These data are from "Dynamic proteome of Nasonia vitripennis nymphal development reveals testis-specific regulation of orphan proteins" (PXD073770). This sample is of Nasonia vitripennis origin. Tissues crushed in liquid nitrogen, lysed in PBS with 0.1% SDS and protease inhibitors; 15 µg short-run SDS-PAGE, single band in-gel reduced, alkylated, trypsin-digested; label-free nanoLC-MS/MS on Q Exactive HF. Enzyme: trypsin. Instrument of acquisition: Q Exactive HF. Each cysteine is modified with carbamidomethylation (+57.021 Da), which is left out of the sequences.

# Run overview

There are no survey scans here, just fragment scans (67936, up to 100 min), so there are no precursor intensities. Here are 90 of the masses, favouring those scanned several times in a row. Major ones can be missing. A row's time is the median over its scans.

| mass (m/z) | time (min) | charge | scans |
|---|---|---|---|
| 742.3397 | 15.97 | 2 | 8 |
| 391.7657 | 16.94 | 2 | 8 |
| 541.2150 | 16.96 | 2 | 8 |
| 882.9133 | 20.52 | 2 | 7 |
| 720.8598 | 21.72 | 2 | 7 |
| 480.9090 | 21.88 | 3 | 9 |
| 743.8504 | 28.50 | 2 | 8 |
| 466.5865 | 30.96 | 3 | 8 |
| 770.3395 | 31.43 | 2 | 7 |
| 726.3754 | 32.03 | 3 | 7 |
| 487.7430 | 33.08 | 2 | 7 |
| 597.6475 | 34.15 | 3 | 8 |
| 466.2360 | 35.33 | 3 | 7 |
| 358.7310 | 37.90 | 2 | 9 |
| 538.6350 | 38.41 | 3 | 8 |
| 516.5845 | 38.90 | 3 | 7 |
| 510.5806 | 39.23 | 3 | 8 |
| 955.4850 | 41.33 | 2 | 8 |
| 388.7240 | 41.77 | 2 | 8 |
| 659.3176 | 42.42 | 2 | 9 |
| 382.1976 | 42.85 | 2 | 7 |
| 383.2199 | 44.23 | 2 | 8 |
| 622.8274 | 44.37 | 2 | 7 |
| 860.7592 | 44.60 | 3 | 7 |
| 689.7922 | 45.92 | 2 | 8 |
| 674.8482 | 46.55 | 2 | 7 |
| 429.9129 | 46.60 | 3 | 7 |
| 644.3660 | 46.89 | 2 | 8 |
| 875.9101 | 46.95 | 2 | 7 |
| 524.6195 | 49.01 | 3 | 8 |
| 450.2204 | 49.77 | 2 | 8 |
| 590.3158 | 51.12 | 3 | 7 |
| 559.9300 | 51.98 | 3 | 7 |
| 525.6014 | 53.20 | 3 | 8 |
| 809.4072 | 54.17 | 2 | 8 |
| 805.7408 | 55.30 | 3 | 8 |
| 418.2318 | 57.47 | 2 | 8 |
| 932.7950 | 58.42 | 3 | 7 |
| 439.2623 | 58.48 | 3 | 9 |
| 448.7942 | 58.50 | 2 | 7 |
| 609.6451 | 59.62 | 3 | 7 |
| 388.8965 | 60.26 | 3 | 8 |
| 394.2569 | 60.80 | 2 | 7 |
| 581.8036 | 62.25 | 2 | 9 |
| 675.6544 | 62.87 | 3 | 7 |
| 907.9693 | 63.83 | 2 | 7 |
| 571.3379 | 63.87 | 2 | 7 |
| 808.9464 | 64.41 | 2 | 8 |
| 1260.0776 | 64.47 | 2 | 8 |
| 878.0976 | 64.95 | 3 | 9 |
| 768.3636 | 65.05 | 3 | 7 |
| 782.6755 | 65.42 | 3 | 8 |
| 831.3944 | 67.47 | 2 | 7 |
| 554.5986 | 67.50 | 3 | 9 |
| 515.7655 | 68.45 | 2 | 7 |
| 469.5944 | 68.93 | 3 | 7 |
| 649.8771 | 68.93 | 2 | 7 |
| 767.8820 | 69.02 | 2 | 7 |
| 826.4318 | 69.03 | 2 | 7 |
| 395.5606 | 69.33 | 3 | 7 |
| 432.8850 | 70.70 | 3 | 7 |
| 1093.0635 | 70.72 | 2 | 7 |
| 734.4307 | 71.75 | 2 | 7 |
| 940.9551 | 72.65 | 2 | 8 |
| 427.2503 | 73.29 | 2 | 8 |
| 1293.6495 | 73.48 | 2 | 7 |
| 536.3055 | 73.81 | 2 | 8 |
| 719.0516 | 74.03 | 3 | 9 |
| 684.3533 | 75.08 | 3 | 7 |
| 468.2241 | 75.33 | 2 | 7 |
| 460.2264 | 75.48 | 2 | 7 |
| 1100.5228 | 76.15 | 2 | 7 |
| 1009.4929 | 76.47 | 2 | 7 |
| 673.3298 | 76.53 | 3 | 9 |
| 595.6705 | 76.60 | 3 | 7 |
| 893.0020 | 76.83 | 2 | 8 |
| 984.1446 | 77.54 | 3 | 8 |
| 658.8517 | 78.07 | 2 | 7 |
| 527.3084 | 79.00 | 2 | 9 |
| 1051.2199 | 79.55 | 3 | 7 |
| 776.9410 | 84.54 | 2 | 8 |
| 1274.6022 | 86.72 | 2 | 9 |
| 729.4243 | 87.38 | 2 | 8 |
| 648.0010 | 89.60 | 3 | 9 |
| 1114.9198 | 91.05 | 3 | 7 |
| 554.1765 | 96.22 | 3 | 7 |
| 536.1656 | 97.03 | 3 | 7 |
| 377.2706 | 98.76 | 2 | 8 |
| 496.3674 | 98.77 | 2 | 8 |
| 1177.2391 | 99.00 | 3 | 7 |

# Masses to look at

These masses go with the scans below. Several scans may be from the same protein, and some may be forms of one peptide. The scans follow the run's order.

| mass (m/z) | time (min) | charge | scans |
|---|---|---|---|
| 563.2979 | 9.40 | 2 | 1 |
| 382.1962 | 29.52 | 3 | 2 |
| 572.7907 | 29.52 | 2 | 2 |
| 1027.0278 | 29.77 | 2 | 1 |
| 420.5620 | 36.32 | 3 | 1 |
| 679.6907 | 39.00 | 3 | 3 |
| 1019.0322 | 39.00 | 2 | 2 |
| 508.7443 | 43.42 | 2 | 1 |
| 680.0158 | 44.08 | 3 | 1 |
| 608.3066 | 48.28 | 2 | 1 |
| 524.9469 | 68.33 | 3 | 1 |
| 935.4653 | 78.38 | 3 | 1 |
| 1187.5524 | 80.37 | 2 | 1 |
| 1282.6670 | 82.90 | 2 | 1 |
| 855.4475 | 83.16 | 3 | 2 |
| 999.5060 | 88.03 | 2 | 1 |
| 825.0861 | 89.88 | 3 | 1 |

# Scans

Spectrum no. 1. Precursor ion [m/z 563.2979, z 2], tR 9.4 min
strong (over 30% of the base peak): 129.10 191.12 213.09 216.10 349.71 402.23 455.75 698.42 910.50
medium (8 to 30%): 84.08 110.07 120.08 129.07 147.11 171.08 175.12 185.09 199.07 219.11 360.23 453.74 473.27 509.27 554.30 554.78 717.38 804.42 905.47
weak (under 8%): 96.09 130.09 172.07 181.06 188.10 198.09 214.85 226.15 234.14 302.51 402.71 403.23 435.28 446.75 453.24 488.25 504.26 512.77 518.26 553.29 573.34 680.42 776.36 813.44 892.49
Explained peaks:
y9++	455.75
y7	698.42
b2	216.10
y9	910.50
y7++	349.71
y1-H2O	129.10
internal PD	213.09
y4	402.23
y1	147.11
K-NH3 immonium	84.08
parent-NH3++	554.78
internal PDPKA	509.27
internal PD-CO	185.09
y5	473.27
b2-NH3	199.07
y9-H2O++	446.75
a2	188.10
y2	234.14
y10-NH3++	504.26
y1-NH3	130.09
y8	813.44
y10++	512.77
y9-H2O	892.49
internal PK	226.15
b2-H2O	198.09
Leading candidate: TNPDPKAPASK - 0.99

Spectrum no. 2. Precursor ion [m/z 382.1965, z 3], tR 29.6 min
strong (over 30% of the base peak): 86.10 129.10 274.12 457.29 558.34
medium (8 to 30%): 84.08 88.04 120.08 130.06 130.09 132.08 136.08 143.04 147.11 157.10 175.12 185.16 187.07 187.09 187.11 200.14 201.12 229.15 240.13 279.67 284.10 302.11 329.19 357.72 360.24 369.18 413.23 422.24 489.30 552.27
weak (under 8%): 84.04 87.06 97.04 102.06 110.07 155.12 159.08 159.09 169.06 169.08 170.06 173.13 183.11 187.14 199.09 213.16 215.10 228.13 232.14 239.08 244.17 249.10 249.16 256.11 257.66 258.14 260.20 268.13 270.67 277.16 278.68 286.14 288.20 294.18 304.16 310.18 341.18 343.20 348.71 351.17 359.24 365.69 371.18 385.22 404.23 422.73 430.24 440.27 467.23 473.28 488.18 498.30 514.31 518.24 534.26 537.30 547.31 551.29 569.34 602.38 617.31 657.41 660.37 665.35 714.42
Explained peaks:
y4	457.29
a2	274.12
y1-H2O	129.10
y5	558.34
y4++	229.15
y1	147.11
y8-H2O++	413.23
y5++	279.67
b2	302.11
b2-H2O	284.10
K-NH3 immonium	84.08
internal EG	187.07
y1-NH3	130.09
internal GVT-H2O	240.13
y7++	357.72
a1	88.04
y3	360.24
y8++	422.24
internal VT	201.12
internal GV	157.10
internal EGV-H2O	268.13
W immonium	159.09
internal GVT	258.14
internal VT-CO	173.13
E immonium	102.06
internal EG-CO	159.08
internal EGV	286.14
E-H2O immonium	84.04
y7-H2O++	348.71
b4	488.18
internal EG-H2O	169.06
internal VT-H2O	183.11
y7	714.42
y6	657.41
y5-H2O++	270.67
Leading candidate: DWEGVTPGRK - 0.99

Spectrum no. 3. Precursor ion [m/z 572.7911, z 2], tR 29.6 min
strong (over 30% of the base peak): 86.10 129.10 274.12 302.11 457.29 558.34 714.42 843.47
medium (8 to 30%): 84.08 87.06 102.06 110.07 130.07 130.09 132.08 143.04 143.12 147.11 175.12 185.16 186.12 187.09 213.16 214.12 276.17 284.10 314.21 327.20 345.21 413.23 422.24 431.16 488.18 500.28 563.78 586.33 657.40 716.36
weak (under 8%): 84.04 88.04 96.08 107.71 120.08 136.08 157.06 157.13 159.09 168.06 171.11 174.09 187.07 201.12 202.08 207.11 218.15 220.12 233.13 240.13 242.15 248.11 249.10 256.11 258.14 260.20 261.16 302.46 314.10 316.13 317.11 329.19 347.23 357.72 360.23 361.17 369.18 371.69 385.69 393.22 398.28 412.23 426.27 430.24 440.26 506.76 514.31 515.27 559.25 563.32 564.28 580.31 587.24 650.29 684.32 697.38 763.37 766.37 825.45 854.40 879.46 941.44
The same neutral mass as scan 2, at another charge and at about the same time. Recurring here: that scan's y1, y3, y4, y5, y6, y7, y7++ and y8++.
Explained peaks:
y7	714.42
a2	274.12
b2	302.11
y8	843.47
y5	558.34
y4	457.29
y1-H2O	129.10
b2-H2O	284.10
b4	488.18
b3	431.16
y1	147.11
y6	657.40
K-NH3 immonium	84.08
E immonium	102.06
y8++	422.24
parent-H2O++	563.78
y8-H2O++	413.23
y1-NH3	130.09
y8-H2O	825.45
internal GVT	258.14
y9++	515.27
E-H2O immonium	84.04
W immonium	159.09
a5	559.25
internal GVT-H2O	240.13
internal VT	201.12
parent-NH3++	564.28
b5	587.24
y7++	357.72
y3	360.23
internal WE	316.13
a1	88.04
y9-NH3++	506.76
internal TPGR	412.23
y4-NH3	440.26
internal EG	187.07
Leading candidate: DWEGVTPGRK - 0.99

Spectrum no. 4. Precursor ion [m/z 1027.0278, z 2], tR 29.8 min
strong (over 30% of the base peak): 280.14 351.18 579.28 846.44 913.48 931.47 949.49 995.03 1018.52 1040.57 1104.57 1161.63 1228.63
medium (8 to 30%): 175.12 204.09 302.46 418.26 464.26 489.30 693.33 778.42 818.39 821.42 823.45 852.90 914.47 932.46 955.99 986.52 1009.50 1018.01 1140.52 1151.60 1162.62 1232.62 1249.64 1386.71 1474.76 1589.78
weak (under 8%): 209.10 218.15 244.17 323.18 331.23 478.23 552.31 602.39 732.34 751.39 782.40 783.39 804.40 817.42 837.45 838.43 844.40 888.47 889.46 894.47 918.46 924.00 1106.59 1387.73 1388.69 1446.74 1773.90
Explained peaks:
parent-CH4SO++	995.03
y11	1104.57
b9	949.49
b9-H2O	931.47
b4	351.18
parent-NH3++	1018.52
b6	579.28
y11-CH4SO	1040.57
b3	280.14
b8	821.42
b5	464.26
b9-NH3	932.46
b7	693.33
y4	418.26
y14	1474.76
y12	1232.62
parent-H2O++	1018.01
y15	1589.78
b16++	818.39
b17-H2O++	852.90
y5	489.30
y18++	955.99
b8-NH3	804.40
y6	602.39
y3	331.23
y17	1773.90
y2	218.15
b18++	918.46
a4	323.18
internal AH	209.10
Leading candidate: AAHALDNKQPNGSM(ox)LASIAK - 0.99

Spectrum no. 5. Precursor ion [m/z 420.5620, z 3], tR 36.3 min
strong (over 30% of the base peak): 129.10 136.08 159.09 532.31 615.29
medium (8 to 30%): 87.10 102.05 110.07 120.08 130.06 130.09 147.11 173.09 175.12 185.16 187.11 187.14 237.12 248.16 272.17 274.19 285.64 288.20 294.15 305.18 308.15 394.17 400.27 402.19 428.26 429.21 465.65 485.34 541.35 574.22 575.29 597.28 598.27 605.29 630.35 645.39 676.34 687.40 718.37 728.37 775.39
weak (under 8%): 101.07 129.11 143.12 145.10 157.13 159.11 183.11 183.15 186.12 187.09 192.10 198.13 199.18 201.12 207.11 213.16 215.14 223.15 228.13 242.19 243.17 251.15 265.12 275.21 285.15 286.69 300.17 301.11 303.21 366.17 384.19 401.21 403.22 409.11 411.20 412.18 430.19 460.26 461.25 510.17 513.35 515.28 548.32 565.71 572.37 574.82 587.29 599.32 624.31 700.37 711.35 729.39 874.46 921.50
Explained peaks:
y1-H2O	129.10
y5	532.31
b5	615.29
W immonium	159.09
y1	147.11
y6	645.39
y3	305.18
b6	728.37
y1-NH3	130.09
b4	429.21
b5-NH3	598.27
b5++	308.15
y4-NH3	402.19
b5-H2O	597.28
a3	272.17
E immonium	102.05
y2	248.16
b4-H2O	411.20
y5-NH3	515.28
a5	587.29
b2	186.12
y4-H2O	401.21
internal GNE	301.11
b3	300.17
b4-NH3	412.18
b6-NH3	711.35
Leading candidate: KGNEWILNGTK - 0.99
Probable second peptide in the scan: LKVSFDSPIKK/3 at m/z 421.26, with b2 242.19, y2 275.21, y4 485.34, y5 572.37, y6 687.40, b8 874.46, y8 921.50

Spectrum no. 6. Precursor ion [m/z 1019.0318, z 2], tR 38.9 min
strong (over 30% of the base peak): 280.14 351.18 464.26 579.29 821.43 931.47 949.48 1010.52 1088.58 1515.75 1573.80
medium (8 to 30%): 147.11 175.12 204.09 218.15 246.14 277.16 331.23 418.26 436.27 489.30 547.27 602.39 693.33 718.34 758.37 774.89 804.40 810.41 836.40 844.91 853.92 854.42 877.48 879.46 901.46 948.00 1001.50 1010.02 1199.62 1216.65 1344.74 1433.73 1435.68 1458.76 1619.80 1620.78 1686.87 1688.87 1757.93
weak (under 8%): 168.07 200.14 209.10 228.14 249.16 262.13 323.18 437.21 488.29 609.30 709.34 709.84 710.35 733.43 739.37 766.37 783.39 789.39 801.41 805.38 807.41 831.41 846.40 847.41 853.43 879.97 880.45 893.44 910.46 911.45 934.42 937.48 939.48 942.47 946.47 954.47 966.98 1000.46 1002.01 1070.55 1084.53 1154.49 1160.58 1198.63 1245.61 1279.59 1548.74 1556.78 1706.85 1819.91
Relative to scan 4, this peptide measures about 15.99 Da lighter. The peaks in common include that scan's b7, b8, b9, y2, y3, y4, y5 and y6. Moved by the same mass, divided by the ion's charge: scan 4's b16++ to 810.41, b18++ to 910.46, y11 to 1088.58, y12 to 1216.65, y14 to 1458.76.
Explained peaks:
y11	1088.58
b4	351.18
b9	949.48
parent-NH3++	1010.52
b3	280.14
b9-H2O	931.47
b6	579.29
b8	821.43
y15	1573.80
b5	464.26
y4	418.26
y14	1458.76
b17-H2O++	844.91
b7	693.33
y12	1216.65
parent-H2O++	1010.02
y5	489.30
y12-NH3	1199.62
y18++	948.00
y16	1686.87
y2	218.15
b16	1619.80
y13	1344.74
b17++ 13C	854.42
y17	1757.93
y17++	879.46
b16++	810.41
b18-H2O++	901.46
y3	331.23
a5	436.27
b14++	718.34
b17++	853.92
y6	602.39
b8-NH3	804.40
b15++	774.89
y9	877.48
b14	1435.68
y1	147.11
b15-NH3++	766.37
y12-H2O	1198.63
b19-NH3++	937.48
a4	323.18
internal AH	209.10
b3-H2O	262.13
y18-NH3++	939.48
b18++	910.46
y11-H2O	1070.55
y7	733.43
b15	1548.74
b12++	609.30
y15-NH3	1556.78
internal HALD	437.21
b11	1160.58
b17	1706.85
b18	1819.91
b16-H2O++	801.41
b14-NH3++	709.84
y2-H2O	200.14
b14-H2O++	709.34
Leading candidate: AAHALDNKQPNGSMLASIAK - 0.99

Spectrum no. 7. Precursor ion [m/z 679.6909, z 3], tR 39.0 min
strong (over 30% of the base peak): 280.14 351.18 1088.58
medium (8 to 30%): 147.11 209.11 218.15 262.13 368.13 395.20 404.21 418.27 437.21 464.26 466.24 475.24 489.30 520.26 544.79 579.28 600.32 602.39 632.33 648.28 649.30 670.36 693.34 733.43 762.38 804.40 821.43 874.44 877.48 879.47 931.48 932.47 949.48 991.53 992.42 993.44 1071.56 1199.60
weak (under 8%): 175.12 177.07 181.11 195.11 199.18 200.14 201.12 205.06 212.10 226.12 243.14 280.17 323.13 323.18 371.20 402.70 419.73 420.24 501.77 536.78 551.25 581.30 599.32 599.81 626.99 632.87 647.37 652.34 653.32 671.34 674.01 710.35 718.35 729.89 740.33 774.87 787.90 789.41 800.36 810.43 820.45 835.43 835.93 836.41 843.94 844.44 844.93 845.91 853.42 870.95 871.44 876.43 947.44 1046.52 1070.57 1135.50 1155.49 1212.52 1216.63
The same neutral mass as scan 6, at another charge and at about the same time. The peaks in common include scan 6's y4, y5, y6, y7, y9, y11, y12 and y17++.
Explained peaks:
y11	1088.58
b3	280.14
b4	351.18
b8	821.43
y2	218.15
y11++	544.79
y9	877.48
y17++	879.47
b9-H2O	931.48
b5	464.26
y10	991.53
y1	147.11
b6	579.28
b9-H2O++	466.24
b3-H2O	262.13
b9	949.48
y4	418.27
b7	693.34
y6	602.39
b9++	475.24
b8-NH3	804.40
y5	489.30
b12-H2O	1199.60
y7	733.43
internal HALD	437.21
y12-NH3++	600.32
y18+++	632.33
y11-NH3	1071.56
b9-NH3	932.47
y12-H2O++	599.81
y17-NH3++ 13C	871.44
y16++ 13C	844.44
b17-H2O++	844.93
y8	820.45
y14++	729.89
y17-NH3++	870.95
y16++	843.94
y16-NH3++	835.43
b8-NH3++	402.70
internal PN	212.10
parent-NH3+++	674.01
internal QP	226.12
y2-H2O	200.14
b14++	718.35
b10	1046.52
y11-H2O	1070.57
y12	1216.63
a4	323.18
b15++	774.87
y2-NH3	201.12
Leading candidate: AAHALDNKQPNGSMLASIAK - 0.99

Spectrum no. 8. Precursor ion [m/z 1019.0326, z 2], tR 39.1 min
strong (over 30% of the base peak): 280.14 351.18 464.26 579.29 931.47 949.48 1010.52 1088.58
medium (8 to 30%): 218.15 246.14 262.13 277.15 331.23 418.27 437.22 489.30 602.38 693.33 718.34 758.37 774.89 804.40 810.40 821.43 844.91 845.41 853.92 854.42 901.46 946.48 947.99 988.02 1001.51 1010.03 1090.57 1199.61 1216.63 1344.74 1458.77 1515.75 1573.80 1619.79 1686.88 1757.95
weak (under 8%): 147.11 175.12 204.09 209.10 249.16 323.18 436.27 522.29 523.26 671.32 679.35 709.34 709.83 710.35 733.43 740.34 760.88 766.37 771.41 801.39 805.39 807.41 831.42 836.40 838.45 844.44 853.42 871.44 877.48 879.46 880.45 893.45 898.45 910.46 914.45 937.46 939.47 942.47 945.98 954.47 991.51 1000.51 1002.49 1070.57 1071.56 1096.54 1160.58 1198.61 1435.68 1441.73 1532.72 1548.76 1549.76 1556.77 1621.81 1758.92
Same neutral mass as scan 7, at another charge and at about the same time. Recurring here: that scan's y5, y6, y7, y9, y10, y11, y12 and y17++.
Explained peaks:
y11	1088.58
b4	351.18
parent-NH3++	1010.52
b3	280.14
b9-H2O	931.47
b9	949.48
b6	579.29
b5	464.26
y4	418.27
b8	821.43
y18++	947.99
b17-NH3++	845.41
y12	1216.63
y14	1458.77
b7	693.33
y15	1573.80
y5	489.30
b17-H2O++	844.91
parent-H2O++	1010.03
y16	1686.88
b17++ 13C	854.42
b16++	810.40
y2	218.15
y13	1344.74
b17++	853.92
b16	1619.79
b19++ 13C	946.48
y6	602.38
b15++	774.89
b8-NH3	804.40
y3	331.23
b14++	718.34
internal HALD	437.22
b18-H2O++	901.46
b3-H2O	262.13
y17++	879.46
a4	323.18
b18++	910.46
b11	1160.58
a5	436.27
y12-H2O	1198.61
y9	877.48
internal AH	209.10
b15-NH3++	766.37
b15 13C	1549.76
y10	991.51
b19++	945.98
y1	147.11
b15	1548.76
b16-H2O++	801.39
b19-NH3++	937.46
y7	733.43
y18-NH3++	939.47
b14-H2O++ 13C	709.83
y14-NH3	1441.73
b14-H2O++	709.34
y11-H2O	1070.57
b14	1435.68
y15-NH3	1556.77
Leading candidate: AAHALDNKQPNGSMLASIAK - 0.99

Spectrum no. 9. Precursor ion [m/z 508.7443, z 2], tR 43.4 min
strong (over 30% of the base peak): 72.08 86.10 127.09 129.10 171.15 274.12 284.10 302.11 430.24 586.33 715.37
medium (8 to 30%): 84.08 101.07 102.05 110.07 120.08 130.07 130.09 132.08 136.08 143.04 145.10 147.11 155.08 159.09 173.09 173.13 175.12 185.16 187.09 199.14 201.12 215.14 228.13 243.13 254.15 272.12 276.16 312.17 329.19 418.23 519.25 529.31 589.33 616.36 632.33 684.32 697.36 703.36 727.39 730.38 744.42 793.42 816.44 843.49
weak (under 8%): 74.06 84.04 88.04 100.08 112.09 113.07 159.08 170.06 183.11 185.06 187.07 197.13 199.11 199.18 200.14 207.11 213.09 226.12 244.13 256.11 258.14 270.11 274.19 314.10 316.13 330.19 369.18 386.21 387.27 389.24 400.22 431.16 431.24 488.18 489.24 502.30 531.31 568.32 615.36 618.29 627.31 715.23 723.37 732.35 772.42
Against scan 3, the neutral mass is about 128.09 Da lighter. Recurring here: that scan's b2, b3 and b4. Shifted by that mass: scan 3's y4 to 329.19 (y3 here), y5 to 430.24 (y4 here), y6 to 529.31 (y5 here), y7 to 586.33 (y6 here), y8 to 715.37 (y7 here).
Explained peaks:
a2	274.12
y6	586.33
y7	715.37
V immonium	72.08
b2	302.11
y4	430.24
b2-H2O	284.10
y3	329.19
y1	175.12
y3-NH3	312.17
E immonium	102.05
y7-H2O	697.36
W immonium	159.09
y5	529.31
E-H2O immonium	84.04
a1	88.04
T immonium	74.06
b3	431.16
b4	488.18
internal GVT	258.14
R-NH3 immonium	112.09
y6-H2O	568.32
y4-NH3++	207.11
Leading candidate: DWEGVTPGR - 0.99

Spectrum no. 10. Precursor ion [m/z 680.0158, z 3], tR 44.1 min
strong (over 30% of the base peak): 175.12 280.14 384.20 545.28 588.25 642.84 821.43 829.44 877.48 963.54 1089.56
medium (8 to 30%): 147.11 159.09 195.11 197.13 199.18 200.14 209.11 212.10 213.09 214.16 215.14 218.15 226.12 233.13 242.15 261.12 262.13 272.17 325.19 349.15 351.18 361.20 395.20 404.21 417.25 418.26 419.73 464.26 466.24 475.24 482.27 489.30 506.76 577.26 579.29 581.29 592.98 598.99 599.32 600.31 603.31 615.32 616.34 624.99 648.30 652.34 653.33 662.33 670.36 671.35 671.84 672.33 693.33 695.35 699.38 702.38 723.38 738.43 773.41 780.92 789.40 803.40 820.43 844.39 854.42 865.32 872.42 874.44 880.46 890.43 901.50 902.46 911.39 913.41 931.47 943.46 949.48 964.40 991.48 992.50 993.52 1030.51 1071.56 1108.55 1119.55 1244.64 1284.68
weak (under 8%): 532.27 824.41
Compared with scan 7, this peptide measures about 0.97 Da heavier. Shared peaks include that scan's b8, b9, b9++, y1, y2, y4, y5 and y9. Shifted by that mass, divided by the ion's charge: that scan's y10 to 992.50, y11 to 1089.56, y11++ to 545.28.
Explained peaks:
y11	1089.56
y11++	545.28
b3	280.14
b8	821.43
y9	877.48
b4	351.18
y10	992.50
y1	147.11
b9-H2O	931.47
b9-H2O++	466.24
y2	218.15
b9++	475.24
b7	693.33
b6	579.29
b5	464.26
y12-H2O++	600.31
b9	949.48
b8-H2O	803.40
b3-H2O	262.13
y2-H2O	200.14
y5	489.30
y11-H2O	1071.56
y4	418.26
Leading candidate: AAHALDNKQPN(deam)GSMLASIAK - 0.99

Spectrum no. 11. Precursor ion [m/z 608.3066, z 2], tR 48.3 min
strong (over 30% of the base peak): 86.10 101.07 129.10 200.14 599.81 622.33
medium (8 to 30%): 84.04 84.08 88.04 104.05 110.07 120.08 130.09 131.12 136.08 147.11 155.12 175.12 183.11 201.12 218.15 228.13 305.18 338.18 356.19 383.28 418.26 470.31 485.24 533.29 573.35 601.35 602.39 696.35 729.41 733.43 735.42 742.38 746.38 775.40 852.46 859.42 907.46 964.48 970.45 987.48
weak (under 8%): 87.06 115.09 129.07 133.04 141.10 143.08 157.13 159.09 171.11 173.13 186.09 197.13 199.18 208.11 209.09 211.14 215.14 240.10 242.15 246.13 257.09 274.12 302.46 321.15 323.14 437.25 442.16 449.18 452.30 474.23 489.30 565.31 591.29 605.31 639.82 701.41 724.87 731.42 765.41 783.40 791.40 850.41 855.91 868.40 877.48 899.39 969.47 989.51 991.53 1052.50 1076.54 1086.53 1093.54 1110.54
Against scan 4, this peptide measures about 837.44 Da lighter. Shared peaks include scan 4's y2, y4, y5 and y6.
Explained peaks:
L/I immonium	86.10
y2-H2O	200.14
Q immonium	101.07
y1-H2O	129.10
y1	147.11
a1	84.04
y2	218.15
M immonium	104.05
y4	418.26
K-NH3 immonium	84.08
y6	602.39
y1-NH3	130.09
y2-NH3	201.12
y5	489.30
b5-H2O	449.18
y10-H2O	989.51
b3	323.14
b2	209.09
N immonium	87.06
Leading candidate: (pyro)-QPNGSM(ox)LASIAK - 0.95

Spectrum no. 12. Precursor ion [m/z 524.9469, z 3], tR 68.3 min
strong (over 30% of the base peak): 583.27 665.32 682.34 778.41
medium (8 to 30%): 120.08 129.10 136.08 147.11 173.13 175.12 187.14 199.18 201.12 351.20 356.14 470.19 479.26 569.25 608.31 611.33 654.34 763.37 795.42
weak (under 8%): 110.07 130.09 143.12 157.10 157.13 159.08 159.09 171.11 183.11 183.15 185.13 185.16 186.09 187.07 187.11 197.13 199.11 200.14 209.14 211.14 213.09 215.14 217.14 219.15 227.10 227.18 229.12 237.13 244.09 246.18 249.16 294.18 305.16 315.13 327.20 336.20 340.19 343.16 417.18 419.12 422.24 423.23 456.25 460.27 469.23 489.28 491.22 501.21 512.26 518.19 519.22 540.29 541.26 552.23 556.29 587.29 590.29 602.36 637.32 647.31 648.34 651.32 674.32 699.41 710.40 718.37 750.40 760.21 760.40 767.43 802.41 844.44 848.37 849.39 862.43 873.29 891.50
Explained peaks:
y7	665.32
b6	682.34
y8	778.41
b5	583.27
y1-H2O	129.10
y5	479.26
F immonium	120.08
internal PEENV	569.25
a6	654.34
y1	147.11
b7	795.42
y3	351.20
internal PEEN	470.19
internal PEE	356.14
y6	608.31
internal LI-CO	199.18
a2	183.15
y2	294.18
y1-NH3	130.09
internal PE	227.10
internal IG	171.11
b2	211.14
y9	891.50
internal GE-CO	159.08
y4	422.24
internal GE	187.07
internal IG-CO	143.12
b4	469.23
y7-H2O	647.31
a7	767.43
y8-H2O	760.40
y6-H2O	590.29
internal GEGA	315.13
internal LI	227.18
internal EN	244.09
b3	340.19
internal NVL	327.20
internal ENVL	456.25
internal GAG	186.09
internal PE-CO	199.11
internal ENV	343.16
Leading candidate: IPEENVLIGEGAGFK - 0.99

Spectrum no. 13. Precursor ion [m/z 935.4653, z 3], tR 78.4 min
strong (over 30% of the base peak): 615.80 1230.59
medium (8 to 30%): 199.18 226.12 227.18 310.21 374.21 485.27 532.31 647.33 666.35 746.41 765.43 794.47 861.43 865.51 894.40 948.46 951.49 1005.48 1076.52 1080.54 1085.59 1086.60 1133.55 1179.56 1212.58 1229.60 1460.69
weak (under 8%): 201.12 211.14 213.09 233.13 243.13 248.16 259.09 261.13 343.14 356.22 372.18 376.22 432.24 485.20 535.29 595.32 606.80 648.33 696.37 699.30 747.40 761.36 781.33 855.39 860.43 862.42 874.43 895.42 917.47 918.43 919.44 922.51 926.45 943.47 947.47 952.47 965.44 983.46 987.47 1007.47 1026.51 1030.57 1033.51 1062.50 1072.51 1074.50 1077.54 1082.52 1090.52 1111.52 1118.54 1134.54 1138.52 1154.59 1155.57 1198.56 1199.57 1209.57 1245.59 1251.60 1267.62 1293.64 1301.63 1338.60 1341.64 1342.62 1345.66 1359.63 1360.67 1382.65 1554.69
Explained peaks:
y13	1230.59
y13++	615.80
y10	1005.48
b7	794.47
y6	647.33
y5	532.31
y7	746.41
y12	1133.55
a2	199.18
y13-H2O	1212.58
b2	227.18
b8	865.51
y8	861.43
y9	948.46
b4	485.27
y11	1076.52
internal PLV	310.21
internal PGA	226.12
b10 13C	1086.60
b10	1085.59
y15	1460.69
internal VT	201.12
internal PL	211.14
b9	922.51
internal EE	259.09
y14-H2O	1341.64
y10-H2O	987.47
internal LEE	372.18
y3	376.22
b3	356.22
y14	1359.63
internal PGAGSD	485.20
y13-H2O++	606.80
y2	248.16
internal LE	243.13
y14-NH3	1342.62
Leading candidate: LLEEPLVAGYCVTEPGAGSDVN(deam)GVQTK - 0.99

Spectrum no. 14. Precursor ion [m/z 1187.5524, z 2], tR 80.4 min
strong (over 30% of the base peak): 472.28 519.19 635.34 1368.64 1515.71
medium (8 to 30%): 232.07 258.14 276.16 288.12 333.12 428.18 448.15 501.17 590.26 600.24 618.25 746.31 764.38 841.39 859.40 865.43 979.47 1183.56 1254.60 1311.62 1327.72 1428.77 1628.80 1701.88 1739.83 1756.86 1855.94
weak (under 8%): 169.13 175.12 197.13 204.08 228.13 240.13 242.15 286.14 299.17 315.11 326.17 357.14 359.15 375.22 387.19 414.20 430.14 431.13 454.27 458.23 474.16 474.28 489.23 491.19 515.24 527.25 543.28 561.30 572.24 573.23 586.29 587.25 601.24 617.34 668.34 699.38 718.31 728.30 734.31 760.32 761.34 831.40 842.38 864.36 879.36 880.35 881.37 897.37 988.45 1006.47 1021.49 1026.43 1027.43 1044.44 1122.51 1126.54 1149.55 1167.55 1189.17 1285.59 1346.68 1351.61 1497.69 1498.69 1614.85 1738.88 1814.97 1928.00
Explained peaks:
y4	472.28
y14	1515.71
y13	1368.64
y5	635.34
b5	519.19
b6	618.25
y10	1183.56
y15	1628.80
y16	1756.86
b7	746.31
b4	448.15
y12	1311.62
b8	859.40
y16-NH3	1739.83
b6-H2O	600.24
b5-H2O	501.17
y8	979.47
y2	276.16
b2	232.07
b3	333.12
a6	590.26
y7	865.43
y2-H2O	258.14
y6	764.38
internal ATD	288.12
y11	1254.60
b8-H2O	841.39
internal PVE	326.17
b7-H2O	728.30
a5	491.19
b8-NH3	842.38
b4-H2O	430.14
a2	204.08
internal ATDA	359.15
internal AVQ	299.17
y9	1126.54
b9	1006.47
y4-H2O	454.27
internal PV	197.13
y14-NH3	1498.69
internal TDAV	387.19
internal DAVQ	414.20
y14-H2O	1497.69
b3-H2O	315.11
y5-H2O	617.34
internal VQ	228.13
y3	375.22
b9-H2O	988.45
y13-NH3	1351.61
y19++	1021.49
internal QI	242.15
a8	831.40
internal PV-CO	169.13
internal EYPV	489.23
internal DAV	286.14
Leading candidate: CATDAVQIFGGAGFNTEYPVEK - 0.99

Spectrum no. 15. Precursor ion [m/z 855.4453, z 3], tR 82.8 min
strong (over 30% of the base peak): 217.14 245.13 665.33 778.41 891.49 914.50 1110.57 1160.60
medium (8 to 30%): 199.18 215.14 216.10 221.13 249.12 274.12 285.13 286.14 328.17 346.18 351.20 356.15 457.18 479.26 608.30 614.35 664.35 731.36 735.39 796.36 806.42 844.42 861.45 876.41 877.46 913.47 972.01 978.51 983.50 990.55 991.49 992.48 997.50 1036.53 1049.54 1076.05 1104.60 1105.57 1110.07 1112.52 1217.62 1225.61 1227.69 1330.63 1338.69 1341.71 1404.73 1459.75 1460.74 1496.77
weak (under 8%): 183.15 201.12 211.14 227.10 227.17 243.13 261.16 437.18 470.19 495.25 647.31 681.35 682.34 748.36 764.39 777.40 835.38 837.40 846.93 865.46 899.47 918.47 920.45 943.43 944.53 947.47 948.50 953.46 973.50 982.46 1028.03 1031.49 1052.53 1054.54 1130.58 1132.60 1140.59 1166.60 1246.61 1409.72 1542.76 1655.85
Relative to scan 12, the neutral mass is about 991.50 Da heavier. Recurring here: scan 12's y3, y5, y6, y7, y8 and y9.
Explained peaks:
a2	217.14
y21++	1160.60
y7	665.33
y9	891.49
y8	778.41
y20++ 13C	1110.57
b2	245.13
y17++	914.50
b9	1105.57
y20++	1110.07
y19++	1036.53
b3	346.18
y5	479.26
b8	992.48
y18++	972.01
y11	1104.60
y10	990.55
y14 13C	1460.74
internal TF-CO	221.13
internal LI-CO	199.18
internal IT	215.14
internal TF	249.12
y14	1459.75
y3	351.20
b3-H2O	328.17
y6	608.30
internal IP	211.14
internal PEEN	470.19
y7-H2O	647.31
internal PE	227.10
b14++	837.40
internal LI	227.17
internal IP-CO	183.15
internal PEENVL	682.34
y19-NH3++	1028.03
Leading candidate: MITFEDVRIPEENVLIGEGAGFK - 0.90

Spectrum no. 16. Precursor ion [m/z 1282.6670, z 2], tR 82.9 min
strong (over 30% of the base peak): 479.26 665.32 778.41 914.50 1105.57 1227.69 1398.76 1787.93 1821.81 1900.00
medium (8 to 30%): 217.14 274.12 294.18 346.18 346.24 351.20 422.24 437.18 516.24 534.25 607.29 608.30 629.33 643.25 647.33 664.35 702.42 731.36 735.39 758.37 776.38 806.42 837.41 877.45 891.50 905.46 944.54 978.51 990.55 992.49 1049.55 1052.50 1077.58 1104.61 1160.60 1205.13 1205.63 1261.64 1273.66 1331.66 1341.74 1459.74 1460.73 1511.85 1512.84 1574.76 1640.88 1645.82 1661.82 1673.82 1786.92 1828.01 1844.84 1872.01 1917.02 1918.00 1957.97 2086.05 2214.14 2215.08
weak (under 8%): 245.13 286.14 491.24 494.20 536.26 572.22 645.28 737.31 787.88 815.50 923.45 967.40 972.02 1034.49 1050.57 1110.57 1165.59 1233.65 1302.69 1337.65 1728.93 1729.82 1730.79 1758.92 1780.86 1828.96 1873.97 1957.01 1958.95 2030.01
The same neutral mass as scan 15, in a different charge state and at about the same time. The peaks in common include scan 15's y8, y9, y10, y11, y14, y17++, y18++ and y21++.
Explained peaks:
y7	665.32
y17++	914.50
y5	479.26
b16	1900.00
b15 13C	1787.93
y8	778.41
b9	1105.57
y3	351.20
b12	1460.73
y14	1459.74
parent-H2O++	1273.66
y9	891.50
b15	1786.92
b8	992.49
b18	2086.05
y6	608.30
b14	1673.82
y2	294.18
y4	422.24
y21++	1160.60
b14++	837.41
b11	1331.66
b3	346.18
y11	1104.61
a9	1077.58
b13	1574.76
b20	2214.14
a2	217.14
y17	1828.01
y10	990.55
a14	1645.82
b6	737.31
b13++	787.88
b17	1957.01
b2	245.13
y12	1233.65
a15	1758.92
y18++	972.02
y16	1728.93
Leading candidate: MITFEDVRIPEENVLIGEGAGFK - 0.90

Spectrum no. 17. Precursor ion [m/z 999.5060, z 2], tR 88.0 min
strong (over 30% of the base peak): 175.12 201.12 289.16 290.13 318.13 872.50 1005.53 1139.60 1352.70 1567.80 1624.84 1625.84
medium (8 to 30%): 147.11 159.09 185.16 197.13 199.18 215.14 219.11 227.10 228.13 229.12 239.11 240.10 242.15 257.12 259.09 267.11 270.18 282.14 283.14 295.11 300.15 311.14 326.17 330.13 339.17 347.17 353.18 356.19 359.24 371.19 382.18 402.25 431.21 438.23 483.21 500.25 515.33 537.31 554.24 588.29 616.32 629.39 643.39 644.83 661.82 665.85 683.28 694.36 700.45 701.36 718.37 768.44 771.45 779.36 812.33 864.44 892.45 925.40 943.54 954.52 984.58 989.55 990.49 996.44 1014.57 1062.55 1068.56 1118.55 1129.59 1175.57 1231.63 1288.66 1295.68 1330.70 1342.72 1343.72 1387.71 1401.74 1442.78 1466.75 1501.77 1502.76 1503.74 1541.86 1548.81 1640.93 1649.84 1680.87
Explained peaks:
b2	318.13
y9	1139.60
y14	1567.80
y1	175.12
a2	290.13
y12	1352.70
y13	1466.75
y8	1068.56
internal GVA	228.13
y6	768.44
y11	1295.68
W immonium	159.09
y7	954.52
y3	359.24
parent-H2O++	990.49
b3	431.21
y15	1680.87
Leading candidate: MWITNGGVANWYFVLAR - 0.99

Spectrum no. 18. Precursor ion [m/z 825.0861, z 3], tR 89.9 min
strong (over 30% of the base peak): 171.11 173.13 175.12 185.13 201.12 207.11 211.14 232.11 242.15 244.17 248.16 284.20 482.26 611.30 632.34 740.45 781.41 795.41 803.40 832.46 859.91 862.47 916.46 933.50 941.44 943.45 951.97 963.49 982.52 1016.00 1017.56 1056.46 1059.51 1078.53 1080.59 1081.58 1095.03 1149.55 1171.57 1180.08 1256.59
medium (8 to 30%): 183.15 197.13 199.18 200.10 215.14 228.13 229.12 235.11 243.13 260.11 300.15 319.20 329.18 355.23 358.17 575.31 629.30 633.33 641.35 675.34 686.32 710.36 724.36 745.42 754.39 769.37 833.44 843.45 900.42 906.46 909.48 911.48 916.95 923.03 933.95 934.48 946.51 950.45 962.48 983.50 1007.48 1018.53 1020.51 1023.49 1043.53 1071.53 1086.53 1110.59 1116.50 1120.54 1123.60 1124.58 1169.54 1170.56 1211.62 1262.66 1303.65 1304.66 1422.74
Explained peaks:
y6	632.34
y1	175.12
y10	1078.53
b10	1080.59
y8	832.46
b9	933.50
y11	1149.55
b8	862.47
y9	963.49
y22-H2O++	1171.57
y7	745.42
a2	199.18
b11	1211.62
b6-NH3	675.34
y5	575.31
y12	1262.66
Leading candidate: LIAEHQAVAFMLADMSIGVETAR - 0.90

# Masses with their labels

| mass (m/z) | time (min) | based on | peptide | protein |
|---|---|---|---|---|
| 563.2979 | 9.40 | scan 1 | TNPDPKAPASK | Medium-chain specific acyl-CoA dehydrogenase, mitochondrial (A0A7M7QWU1) |
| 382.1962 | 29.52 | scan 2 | DWEGVTPGRK | Medium-chain specific acyl-CoA dehydrogenase, mitochondrial (A0A7M7QWU1) |
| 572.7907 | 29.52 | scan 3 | DWEGVTPGRK | Medium-chain specific acyl-CoA dehydrogenase, mitochondrial (A0A7M7QWU1) |
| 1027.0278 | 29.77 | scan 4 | AAHALDNKQPNGSM(ox)LASIAK | Medium-chain specific acyl-CoA dehydrogenase, mitochondrial (A0A7M7QWU1) |
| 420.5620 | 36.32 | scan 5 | KGNEWILNGTK | Medium-chain specific acyl-CoA dehydrogenase, mitochondrial (A0A7M7QWU1) |
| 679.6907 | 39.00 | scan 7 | AAHALDNKQPNGSMLASIAK | Medium-chain specific acyl-CoA dehydrogenase, mitochondrial (A0A7M7QWU1) |
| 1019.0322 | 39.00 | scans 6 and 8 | AAHALDNKQPNGSMLASIAK | Medium-chain specific acyl-CoA dehydrogenase, mitochondrial (A0A7M7QWU1) |
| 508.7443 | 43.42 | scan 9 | DWEGVTPGR | Medium-chain specific acyl-CoA dehydrogenase, mitochondrial (A0A7M7QWU1) |
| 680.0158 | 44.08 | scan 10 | AAHALDNKQPN(deam)GSMLASIAK | Medium-chain specific acyl-CoA dehydrogenase, mitochondrial (A0A7M7QWU1) |
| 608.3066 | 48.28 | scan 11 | (pyro)-QPNGSM(ox)LASIAK | Medium-chain specific acyl-CoA dehydrogenase, mitochondrial (A0A7M7QWU1) |
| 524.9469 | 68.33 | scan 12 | IPEENVLIGEGAGFK | Medium-chain specific acyl-CoA dehydrogenase, mitochondrial (A0A7M7QWU1) |
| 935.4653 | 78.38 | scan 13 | LLEEPLVAGYCVTEPGAGSDVN(deam)GVQTK | Medium-chain specific acyl-CoA dehydrogenase, mitochondrial (A0A7M7QWU1) |
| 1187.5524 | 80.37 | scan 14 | CATDAVQIFGGAGFNTEYPVEK | Medium-chain specific acyl-CoA dehydrogenase, mitochondrial (A0A7M7QWU1) |
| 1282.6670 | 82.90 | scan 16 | MITFEDVRIPEENVLIGEGAGFK | Medium-chain specific acyl-CoA dehydrogenase, mitochondrial (A0A7M7QWU1) |
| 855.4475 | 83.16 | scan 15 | MITFEDVRIPEENVLIGEGAGFK | Medium-chain specific acyl-CoA dehydrogenase, mitochondrial (A0A7M7QWU1) |
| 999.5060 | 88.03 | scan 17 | MWITNGGVANWYFVLAR | Medium-chain specific acyl-CoA dehydrogenase, mitochondrial (A0A7M7QWU1) |
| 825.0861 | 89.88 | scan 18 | LIAEHQAVAFMLADMSIGVETAR | Medium-chain specific acyl-CoA dehydrogenase, mitochondrial (A0A7M7QWU1) |

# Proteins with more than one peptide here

- Scans 1, 2, 3, 4, 5, 6, 7, 8, 9, 10, 11, 12, 13, 14, 15, 16, 17 and 18: 12 peptides of Medium-chain specific acyl-CoA dehydrogenase, mitochondrial (100114108, A0A7M7QWU1). These scans cover residues 139-165, 169-207, 217-226, 239-261, 302-324, 330-349 and 359-380 of its 415 residues.